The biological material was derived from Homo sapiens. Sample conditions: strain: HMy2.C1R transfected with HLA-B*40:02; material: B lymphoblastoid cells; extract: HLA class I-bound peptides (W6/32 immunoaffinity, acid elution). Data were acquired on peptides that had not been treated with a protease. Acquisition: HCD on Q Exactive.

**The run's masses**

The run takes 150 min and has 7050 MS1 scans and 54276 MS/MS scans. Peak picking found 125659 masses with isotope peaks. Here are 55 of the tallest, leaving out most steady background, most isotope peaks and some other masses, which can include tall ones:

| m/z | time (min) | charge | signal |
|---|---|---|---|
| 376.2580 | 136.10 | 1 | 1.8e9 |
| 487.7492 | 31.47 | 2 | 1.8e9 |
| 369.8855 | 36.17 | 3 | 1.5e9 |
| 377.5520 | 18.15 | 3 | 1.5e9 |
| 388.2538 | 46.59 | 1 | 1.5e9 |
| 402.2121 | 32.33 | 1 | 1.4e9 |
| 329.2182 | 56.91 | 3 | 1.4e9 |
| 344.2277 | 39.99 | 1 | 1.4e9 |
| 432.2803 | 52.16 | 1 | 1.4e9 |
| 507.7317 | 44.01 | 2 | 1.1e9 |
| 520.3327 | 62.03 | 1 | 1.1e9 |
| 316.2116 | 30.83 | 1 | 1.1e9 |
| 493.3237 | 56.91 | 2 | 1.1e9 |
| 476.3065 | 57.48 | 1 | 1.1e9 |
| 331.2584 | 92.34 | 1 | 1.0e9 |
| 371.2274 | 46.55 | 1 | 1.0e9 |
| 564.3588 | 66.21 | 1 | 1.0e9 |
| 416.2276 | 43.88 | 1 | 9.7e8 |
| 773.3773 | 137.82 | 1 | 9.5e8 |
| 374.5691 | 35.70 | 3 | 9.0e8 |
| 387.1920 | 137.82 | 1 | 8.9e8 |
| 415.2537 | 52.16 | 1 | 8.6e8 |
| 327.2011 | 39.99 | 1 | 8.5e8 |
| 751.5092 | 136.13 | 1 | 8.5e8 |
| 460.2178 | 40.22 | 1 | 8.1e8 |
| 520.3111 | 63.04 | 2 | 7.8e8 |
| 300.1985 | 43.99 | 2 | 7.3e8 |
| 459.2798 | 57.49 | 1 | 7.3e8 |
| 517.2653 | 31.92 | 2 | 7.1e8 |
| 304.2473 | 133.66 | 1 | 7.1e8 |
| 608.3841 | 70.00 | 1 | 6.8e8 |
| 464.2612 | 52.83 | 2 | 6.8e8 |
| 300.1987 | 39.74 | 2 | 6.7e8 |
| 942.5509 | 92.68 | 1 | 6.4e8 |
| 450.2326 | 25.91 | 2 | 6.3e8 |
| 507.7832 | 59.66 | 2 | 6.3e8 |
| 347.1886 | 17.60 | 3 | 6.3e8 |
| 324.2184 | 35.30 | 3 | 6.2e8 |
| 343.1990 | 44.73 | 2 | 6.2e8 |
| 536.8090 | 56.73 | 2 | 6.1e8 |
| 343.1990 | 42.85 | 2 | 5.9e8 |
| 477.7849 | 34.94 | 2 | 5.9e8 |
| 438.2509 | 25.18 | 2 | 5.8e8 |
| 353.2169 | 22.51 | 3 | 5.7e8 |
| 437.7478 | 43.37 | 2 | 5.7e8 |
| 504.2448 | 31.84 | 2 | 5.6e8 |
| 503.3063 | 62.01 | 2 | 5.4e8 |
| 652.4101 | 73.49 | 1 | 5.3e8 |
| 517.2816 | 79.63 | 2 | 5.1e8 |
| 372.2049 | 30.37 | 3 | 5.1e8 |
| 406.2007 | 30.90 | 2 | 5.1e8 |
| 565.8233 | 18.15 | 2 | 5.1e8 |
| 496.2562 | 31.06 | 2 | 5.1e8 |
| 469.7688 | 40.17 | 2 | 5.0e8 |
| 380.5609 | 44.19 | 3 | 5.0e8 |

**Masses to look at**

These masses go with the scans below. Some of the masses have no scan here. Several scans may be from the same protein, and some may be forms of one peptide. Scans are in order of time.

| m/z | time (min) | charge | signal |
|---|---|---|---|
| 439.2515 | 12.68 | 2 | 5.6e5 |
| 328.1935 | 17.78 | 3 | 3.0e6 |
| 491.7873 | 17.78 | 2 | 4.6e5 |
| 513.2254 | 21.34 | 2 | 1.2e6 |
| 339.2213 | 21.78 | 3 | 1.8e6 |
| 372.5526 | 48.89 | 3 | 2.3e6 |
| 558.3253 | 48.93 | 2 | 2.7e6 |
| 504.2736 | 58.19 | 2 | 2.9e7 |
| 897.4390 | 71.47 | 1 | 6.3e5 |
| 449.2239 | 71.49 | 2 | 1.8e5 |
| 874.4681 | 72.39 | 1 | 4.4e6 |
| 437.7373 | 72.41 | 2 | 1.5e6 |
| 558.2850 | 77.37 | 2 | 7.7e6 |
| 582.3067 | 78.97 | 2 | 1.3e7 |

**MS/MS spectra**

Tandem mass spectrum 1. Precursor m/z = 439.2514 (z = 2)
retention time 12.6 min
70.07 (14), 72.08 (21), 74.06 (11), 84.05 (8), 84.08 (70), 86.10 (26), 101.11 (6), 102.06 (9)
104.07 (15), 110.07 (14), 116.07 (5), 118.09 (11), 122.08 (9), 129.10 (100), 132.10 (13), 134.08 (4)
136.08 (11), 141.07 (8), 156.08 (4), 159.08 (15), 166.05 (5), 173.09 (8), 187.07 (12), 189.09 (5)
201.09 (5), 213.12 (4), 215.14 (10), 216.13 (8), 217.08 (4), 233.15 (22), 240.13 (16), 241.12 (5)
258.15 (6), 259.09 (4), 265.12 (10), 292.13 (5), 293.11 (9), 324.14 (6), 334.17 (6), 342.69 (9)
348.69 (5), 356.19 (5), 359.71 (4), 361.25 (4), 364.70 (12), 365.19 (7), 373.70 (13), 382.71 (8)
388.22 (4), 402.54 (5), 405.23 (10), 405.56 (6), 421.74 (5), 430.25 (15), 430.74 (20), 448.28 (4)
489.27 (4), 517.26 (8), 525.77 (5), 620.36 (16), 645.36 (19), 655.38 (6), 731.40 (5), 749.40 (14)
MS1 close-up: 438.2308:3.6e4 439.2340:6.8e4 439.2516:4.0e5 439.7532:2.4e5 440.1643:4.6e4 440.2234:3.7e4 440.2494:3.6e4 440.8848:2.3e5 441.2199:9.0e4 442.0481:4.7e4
Potential peptides:
- KETASKTL	99%
Source protein: E3 ubiquitin-protein ligase RNF213 (RNF213, Q63HN8)
Fragment matches:
y1	132.10
y2	233.15
y3	361.25
y4	448.28
y6	620.36
y7	749.40
b2	258.15
b5	517.26
b6	645.36
b7^2+	373.70
y2-18	215.14
y7-18	731.40
b2-18	240.13
b2-17	241.12
b7-18^2+	364.70
b7-17^2+	365.19
a1	101.11
a5	489.27
parent-18^2+	430.25
parent-17^2+	430.74
TASK internal	388.22
Imm-T	74.06
Imm-E-18	84.05
Imm-K-17	84.08
Imm-L/I	86.10
Imm-E	102.06

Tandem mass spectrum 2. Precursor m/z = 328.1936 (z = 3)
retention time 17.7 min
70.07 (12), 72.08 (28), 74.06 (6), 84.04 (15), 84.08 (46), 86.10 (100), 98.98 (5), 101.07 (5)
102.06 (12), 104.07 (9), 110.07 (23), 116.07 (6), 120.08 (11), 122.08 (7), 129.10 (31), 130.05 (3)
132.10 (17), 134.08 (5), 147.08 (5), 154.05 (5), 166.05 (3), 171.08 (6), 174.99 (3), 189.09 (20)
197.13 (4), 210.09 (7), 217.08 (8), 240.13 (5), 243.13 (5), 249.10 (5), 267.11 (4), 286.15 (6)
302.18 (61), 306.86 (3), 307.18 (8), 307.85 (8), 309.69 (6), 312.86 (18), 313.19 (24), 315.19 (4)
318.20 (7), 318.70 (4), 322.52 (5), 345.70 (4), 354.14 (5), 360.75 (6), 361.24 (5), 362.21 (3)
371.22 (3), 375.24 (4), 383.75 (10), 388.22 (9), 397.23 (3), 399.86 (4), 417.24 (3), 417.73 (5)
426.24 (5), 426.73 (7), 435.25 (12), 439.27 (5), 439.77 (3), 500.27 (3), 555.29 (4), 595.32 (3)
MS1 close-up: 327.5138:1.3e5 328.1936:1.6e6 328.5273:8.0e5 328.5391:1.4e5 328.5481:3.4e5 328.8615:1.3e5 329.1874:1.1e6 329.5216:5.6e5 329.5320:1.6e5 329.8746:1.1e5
Potential peptides:
- SEHKIKQL	85%
- HESKLKQI	15%
Source protein: X-linked retinitis pigmentosa GTPase regulator (RPGR, Q92834)
Fragment matches, taking the likeliest candidate:
y1	132.10
y6^2+	383.75
b2	217.08
b3	354.14
b5	595.32
b6^2+	362.21
b7^2+	426.24
y2-17	243.13
y6-17^2+	375.24
y7-18^2+	439.27
b7-18^2+	417.24
b7-17^2+	417.73
a2	189.09
parent-17^3+	322.52
Imm-E-18	84.04
Imm-K-17	84.08
Imm-L/I	86.10
Imm-Q	101.07
Imm-E	102.06
Imm-H	110.07

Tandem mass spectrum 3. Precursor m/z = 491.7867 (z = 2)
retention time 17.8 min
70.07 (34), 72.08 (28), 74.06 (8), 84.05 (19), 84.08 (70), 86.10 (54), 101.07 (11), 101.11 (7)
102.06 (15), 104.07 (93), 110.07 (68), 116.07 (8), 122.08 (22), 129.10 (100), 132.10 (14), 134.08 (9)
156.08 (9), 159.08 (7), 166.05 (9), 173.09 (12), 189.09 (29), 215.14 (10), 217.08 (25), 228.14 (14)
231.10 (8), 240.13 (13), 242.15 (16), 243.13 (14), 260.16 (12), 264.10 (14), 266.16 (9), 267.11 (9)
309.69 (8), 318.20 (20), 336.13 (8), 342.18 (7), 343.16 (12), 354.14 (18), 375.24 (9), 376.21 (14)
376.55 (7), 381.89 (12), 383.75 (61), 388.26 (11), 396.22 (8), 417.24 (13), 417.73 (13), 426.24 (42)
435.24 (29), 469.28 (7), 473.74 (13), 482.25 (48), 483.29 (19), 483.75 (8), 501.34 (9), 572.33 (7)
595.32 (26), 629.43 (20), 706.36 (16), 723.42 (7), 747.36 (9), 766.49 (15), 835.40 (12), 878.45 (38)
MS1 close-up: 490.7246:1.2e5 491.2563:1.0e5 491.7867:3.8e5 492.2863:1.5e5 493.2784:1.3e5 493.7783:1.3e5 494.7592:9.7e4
Same neutral mass as scan 2, in a different charge state and at about the same time. Shared peaks include that scan's b2, b3, b5, b7^2+, y1 and y6^2+.
Potential peptides:
- SEHKIKQL	99%
Source protein: X-linked retinitis pigmentosa GTPase regulator (RPGR, Q92834)
Fragment matches:
y1	132.10
y2	260.16
y3	388.26
y4	501.34
y5	629.43
y6	766.49
y6^2+	383.75
b2	217.08
b3	354.14
b5	595.32
b6	723.42
b7^2+	426.24
y2-18	242.15
y2-17	243.13
y6-17^2+	375.24
b3-18	336.13
b7-18^2+	417.24
b7-17^2+	417.73
a2	189.09
Imm-E-18	84.05
Imm-K-17	84.08
Imm-L/I	86.10
Imm-Q	101.07
Imm-K	101.11
Imm-E	102.06
Imm-H	110.07

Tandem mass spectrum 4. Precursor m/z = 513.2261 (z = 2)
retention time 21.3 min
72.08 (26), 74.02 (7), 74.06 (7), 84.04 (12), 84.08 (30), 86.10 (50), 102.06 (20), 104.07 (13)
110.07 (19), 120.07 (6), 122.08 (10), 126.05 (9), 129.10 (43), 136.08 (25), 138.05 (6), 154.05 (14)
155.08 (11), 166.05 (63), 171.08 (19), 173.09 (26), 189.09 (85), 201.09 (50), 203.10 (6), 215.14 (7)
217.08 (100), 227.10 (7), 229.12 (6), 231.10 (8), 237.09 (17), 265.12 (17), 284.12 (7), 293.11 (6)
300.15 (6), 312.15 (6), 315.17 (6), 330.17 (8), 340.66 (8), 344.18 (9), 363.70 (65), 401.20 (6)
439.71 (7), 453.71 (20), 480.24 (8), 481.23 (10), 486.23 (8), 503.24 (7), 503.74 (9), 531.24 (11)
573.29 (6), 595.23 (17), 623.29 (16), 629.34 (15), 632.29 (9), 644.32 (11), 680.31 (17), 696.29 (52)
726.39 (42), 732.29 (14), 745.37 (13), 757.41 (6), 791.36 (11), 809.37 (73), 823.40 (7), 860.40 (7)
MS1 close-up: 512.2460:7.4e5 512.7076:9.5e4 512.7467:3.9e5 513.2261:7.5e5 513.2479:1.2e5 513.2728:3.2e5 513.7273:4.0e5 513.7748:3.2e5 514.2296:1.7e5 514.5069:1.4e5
Potential peptides:
- SELTKDDAM(+15.99)	99%
Source protein: Protein diaphanous homolog 1 (DIAPH1, O60610)
Fragment matches:
y1	166.05
y2	237.09
y6	696.29
y7	809.37
b2	217.08
b3	330.17
b8	860.40
y2-64	173.09
y5-64	531.24
y6-64	632.29
y7-64	745.37
y7-18	791.36
a2	189.09
parent-64^2+	481.23
ELT internal	344.18
Imm-T	74.06
Imm-E-18	84.04
Imm-K-17	84.08
Imm-L/I	86.10
Imm-E	102.06

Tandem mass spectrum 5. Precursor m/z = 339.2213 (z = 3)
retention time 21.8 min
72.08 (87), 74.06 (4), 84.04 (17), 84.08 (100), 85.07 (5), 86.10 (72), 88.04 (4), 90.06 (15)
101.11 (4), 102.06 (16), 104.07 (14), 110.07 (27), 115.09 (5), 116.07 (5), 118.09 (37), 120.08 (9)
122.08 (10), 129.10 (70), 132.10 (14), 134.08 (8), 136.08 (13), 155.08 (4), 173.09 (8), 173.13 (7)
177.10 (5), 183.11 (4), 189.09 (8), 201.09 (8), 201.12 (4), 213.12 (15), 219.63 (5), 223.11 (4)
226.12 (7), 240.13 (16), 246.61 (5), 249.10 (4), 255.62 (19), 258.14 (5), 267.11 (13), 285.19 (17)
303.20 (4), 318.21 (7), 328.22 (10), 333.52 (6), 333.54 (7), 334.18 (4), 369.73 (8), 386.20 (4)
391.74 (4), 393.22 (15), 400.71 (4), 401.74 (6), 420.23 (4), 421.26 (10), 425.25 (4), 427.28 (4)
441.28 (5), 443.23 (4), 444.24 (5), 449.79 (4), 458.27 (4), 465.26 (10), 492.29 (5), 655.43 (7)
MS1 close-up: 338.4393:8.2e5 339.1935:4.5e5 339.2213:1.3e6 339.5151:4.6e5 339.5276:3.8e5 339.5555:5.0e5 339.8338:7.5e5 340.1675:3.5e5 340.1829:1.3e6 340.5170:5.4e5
Potential peptides: unassigned

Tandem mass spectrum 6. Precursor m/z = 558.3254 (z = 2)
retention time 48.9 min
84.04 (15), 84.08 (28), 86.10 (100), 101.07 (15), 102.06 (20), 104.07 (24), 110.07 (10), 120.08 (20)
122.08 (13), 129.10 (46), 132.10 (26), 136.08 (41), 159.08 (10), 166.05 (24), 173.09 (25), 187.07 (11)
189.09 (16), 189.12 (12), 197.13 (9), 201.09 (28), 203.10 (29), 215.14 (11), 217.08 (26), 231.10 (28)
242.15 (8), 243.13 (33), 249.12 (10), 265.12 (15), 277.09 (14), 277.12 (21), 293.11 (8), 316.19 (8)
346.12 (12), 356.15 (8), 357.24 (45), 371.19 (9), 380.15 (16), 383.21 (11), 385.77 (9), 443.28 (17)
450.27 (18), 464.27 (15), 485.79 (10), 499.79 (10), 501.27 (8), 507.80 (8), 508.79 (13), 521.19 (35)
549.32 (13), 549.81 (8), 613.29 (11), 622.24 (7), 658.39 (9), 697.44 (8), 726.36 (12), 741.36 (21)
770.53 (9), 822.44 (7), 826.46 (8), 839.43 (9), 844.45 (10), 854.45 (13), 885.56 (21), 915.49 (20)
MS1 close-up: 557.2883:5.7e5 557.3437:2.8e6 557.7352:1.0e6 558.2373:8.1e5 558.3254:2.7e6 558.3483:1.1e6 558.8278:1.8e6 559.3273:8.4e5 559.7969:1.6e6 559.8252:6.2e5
Potential peptides:
- TEDAKRLIAV	99%
Source protein: E3 ubiquitin-protein ligase RNF213 (RNF213, Q63HN8)
Fragment matches:
y2	189.12
y7	770.53
y7^2+	385.77
y8	885.56
y8^2+	443.28
y9^2+	507.80
b2	231.10
b3	346.12
b8^2+	464.27
b9^2+	499.79
a2	203.10
parent-18^2+	549.32
parent-17^2+	549.81
Imm-E-18	84.04
Imm-K-17	84.08
Imm-L/I	86.10
Imm-E	102.06

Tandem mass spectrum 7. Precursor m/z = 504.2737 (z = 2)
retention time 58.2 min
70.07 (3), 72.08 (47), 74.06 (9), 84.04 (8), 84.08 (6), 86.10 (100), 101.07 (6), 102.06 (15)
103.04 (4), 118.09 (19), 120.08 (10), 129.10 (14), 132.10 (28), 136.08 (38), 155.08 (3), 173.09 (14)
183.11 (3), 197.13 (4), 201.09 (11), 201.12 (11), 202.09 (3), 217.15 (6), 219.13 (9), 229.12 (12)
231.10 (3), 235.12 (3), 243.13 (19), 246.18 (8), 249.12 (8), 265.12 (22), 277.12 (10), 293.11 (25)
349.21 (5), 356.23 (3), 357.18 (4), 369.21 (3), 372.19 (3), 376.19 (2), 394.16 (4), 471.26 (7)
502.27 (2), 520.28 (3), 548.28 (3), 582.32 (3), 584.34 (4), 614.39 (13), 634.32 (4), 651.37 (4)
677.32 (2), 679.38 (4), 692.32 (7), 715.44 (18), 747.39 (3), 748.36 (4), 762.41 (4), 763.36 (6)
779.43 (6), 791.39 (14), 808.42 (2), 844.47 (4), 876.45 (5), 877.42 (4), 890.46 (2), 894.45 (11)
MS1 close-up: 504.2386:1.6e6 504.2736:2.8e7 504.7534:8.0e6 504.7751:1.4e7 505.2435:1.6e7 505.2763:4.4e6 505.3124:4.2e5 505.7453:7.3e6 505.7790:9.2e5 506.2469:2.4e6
Potential peptides:
- IDQKVYEL	40%
- IDQKVYEI	40%
- IDKYNIEL	15%
Source protein: Eukaryotic translation initiation factor 3 subunit L (EIF3L, Q9Y262), if the peptide is right
Fragment matches, taking the likeliest candidate:
y1	132.10
y5	651.37
y6	779.43
y7	894.45
b2	229.12
b3	357.18
b5	584.34
b6	747.39
b7	876.45
y2-18	243.13
y6-17	762.41
a2	201.12
YE-28 internal	265.12
YE internal	293.11
QKV internal	356.23
DQK internal	372.19
DQKV internal	471.26
KVYE internal	520.28
Imm-V	72.08
Imm-E-18	84.04
Imm-K-17	84.08
Imm-L/I	86.10
Imm-Q	101.07
Imm-E	102.06
Imm-Y	136.08

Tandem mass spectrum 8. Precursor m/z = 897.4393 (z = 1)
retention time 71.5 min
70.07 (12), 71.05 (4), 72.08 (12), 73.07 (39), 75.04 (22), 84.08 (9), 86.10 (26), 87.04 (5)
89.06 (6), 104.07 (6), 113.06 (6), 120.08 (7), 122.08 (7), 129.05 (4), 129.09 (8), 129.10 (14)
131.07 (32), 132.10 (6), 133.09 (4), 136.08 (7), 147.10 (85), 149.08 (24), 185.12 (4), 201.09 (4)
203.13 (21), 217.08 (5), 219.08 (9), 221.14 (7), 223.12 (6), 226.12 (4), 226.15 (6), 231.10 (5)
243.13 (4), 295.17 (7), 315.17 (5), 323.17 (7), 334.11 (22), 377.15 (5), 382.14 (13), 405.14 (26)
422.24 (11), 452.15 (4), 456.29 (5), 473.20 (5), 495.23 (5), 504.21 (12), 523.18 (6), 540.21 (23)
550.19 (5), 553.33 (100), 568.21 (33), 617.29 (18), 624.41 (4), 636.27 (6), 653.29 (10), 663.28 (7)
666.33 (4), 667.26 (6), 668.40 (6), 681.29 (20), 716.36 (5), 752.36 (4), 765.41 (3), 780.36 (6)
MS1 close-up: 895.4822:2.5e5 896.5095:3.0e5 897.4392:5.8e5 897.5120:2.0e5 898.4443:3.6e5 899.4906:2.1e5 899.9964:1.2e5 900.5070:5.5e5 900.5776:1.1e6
Potential peptides:
- GEM(+15.99)AYIVV	90%
Source protein: E3 ubiquitin-protein ligase RNF213 (RNF213, Q63HN8)
Fragment matches:
b3	334.11
b4	405.14
b5	568.21
b6	681.29
b7	780.36
b5-64	504.21
b5-18	550.19
b6-64	617.29
b6-18	663.28
b7-64	716.36
a4	377.15
a5	540.21
a6	653.29
M(+15.99)AY internal	382.14
M(+15.99)AYI internal	495.23
Imm-V	72.08
Imm-L/I	86.10
Imm-Y	136.08

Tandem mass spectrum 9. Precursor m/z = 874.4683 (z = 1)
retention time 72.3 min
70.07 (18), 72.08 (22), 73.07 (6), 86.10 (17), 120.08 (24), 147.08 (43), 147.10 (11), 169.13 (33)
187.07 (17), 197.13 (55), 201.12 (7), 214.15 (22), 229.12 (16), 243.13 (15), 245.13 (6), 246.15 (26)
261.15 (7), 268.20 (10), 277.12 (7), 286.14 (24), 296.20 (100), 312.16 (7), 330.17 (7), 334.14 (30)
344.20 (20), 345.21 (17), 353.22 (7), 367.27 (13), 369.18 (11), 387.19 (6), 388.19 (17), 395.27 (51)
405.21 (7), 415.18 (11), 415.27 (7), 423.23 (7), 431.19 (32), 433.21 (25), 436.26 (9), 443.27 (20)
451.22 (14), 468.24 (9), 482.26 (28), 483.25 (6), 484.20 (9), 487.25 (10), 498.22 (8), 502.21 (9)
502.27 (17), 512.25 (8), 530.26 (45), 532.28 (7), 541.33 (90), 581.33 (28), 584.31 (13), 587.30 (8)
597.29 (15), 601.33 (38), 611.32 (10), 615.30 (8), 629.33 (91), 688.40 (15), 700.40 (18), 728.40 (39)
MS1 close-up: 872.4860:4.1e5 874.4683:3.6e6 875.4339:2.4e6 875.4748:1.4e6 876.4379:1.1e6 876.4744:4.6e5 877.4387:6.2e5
Potential peptides:
- GEFPVVVQ	99%
Source protein: Docking protein 3 (DOK3, Q7L591)
Fragment matches:
y1	147.08
y2	246.15
y3	345.21
y5	541.33
y6	688.40
b2	187.07
b3	334.14
b4	431.19
b5	530.26
b6	629.33
b7	728.40
b5-18	512.25
b6-18	611.32
a5	502.27
a6	601.33
a7	700.40
PVV internal	296.20
FPV internal	344.20
PVVV internal	395.27
FPVV internal	443.27
Imm-P	70.07
Imm-V	72.08
Imm-F	120.08

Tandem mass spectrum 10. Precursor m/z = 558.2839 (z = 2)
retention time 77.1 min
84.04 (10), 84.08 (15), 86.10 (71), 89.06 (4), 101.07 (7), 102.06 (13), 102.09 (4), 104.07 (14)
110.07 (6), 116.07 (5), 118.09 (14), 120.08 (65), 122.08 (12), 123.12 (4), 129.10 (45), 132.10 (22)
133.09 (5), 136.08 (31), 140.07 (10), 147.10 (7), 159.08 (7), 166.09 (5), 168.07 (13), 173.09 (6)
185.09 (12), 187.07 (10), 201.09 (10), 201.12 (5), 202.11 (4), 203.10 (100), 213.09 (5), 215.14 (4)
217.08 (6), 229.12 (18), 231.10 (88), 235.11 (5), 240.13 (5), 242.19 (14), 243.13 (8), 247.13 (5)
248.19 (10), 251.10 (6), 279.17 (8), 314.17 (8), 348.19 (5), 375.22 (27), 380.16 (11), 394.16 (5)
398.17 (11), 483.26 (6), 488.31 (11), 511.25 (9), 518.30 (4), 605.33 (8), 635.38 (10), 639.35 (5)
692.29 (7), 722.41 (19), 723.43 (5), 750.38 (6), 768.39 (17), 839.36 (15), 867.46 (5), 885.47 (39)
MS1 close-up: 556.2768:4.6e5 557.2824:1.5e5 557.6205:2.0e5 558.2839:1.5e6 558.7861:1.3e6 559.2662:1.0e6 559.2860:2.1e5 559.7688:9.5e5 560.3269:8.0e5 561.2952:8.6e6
Potential peptides:
- TEYSFLKEV	99%
Source protein: E3 ubiquitin-protein ligase RNF213 (RNF213, Q63HN8)
Fragment matches:
y1	118.09
y2	247.13
y3	375.22
y4	488.31
y5	635.38
y6	722.41
y7	885.47
b2	231.10
b3	394.16
y2-18	229.12
y7-18	867.46
b2-18	213.09
a2	203.10
SF internal	235.11
LK internal	242.19
YS internal	251.10
SFL internal	348.19
YSF-18 internal	380.16
YSF internal	398.17
YSFL internal	511.25
FLKE internal	518.30
Imm-E-18	84.04
Imm-K-17	84.08
Imm-L/I	86.10
Imm-E	102.06
Imm-F	120.08
Imm-Y	136.08

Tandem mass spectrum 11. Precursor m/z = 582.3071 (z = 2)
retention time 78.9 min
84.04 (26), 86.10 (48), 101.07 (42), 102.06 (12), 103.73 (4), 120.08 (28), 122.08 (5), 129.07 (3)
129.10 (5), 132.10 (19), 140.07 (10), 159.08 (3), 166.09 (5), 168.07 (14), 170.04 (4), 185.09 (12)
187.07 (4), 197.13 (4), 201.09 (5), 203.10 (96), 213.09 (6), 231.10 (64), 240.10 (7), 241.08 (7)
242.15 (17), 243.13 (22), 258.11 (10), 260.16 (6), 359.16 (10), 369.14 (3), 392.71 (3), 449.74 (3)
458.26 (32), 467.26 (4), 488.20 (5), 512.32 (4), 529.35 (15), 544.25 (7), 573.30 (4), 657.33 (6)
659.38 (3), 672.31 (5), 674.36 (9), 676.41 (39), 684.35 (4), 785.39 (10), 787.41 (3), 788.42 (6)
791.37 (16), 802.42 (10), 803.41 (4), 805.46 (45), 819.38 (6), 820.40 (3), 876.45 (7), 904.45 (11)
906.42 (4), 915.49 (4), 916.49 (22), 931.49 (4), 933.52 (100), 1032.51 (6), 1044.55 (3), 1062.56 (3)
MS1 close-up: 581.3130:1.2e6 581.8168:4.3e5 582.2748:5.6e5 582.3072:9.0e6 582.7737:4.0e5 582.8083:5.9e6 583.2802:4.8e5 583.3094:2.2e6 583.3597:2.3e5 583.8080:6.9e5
Potential peptides:
- TEQEFRIQL	99%
Source protein: Eukaryotic translation initiation factor 3 subunit L (EIF3L, Q9Y262)
Fragment matches:
y1	132.10
y2	260.16
y4	529.35
y5	676.41
y6	805.46
y7	933.52
y7^2+	467.26
y8	1062.56
b2	231.10
b3	359.16
b4	488.20
b6	791.37
b7	904.45
b8	1032.51
y2-18	242.15
y2-17	243.13
y4-17	512.32
y5-17	659.38
y7-17	916.49
y7-18^2+	458.26
y8-18	1044.55
b2-18	213.09
a2	203.10
parent-18^2+	573.30
EQ-18 internal	240.10
EQ internal	258.11
Imm-E-18	84.04
Imm-L/I	86.10
Imm-Q	101.07
Imm-E	102.06
Imm-F	120.08

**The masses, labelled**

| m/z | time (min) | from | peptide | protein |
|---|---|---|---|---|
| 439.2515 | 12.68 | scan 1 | KETASKTL | RNF213 |
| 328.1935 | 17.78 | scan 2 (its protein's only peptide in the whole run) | SEHKIKQL | RPGR (rests on one peptide) |
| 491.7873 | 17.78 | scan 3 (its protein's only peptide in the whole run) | SEHKIKQL | RPGR (rests on one peptide) |
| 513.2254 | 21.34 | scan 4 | SELTKDDAM(+15.99) | DIAPH1 |
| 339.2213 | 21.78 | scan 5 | unassigned | - |
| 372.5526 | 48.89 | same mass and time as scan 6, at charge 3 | TEDAKRLIAV | RNF213 |
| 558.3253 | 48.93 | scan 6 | TEDAKRLIAV | RNF213 |
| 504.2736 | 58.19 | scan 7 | IDQKVYEL (only a guess) | EIF3L, if the peptide is right |
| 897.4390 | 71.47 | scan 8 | GEM(+15.99)AYIVV | RNF213 |
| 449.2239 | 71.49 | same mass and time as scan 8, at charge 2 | GEM(+15.99)AYIVV | RNF213 |
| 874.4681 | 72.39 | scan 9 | GEFPVVVQ | DOK3 |
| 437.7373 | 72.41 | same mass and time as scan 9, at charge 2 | GEFPVVVQ | DOK3 |
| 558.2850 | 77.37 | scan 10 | TEYSFLKEV | RNF213 |
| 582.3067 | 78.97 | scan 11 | TEQEFRIQL | EIF3L |

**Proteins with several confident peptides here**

- Scans 1, 6, 8 and 10: 4 peptides of E3 ubiquitin-protein ligase RNF213 (RNF213, Q63HN8). These scans cover residues 1075-1084, 3354-3362, 3688-3695 and 3982-3989 of its 5207 residues.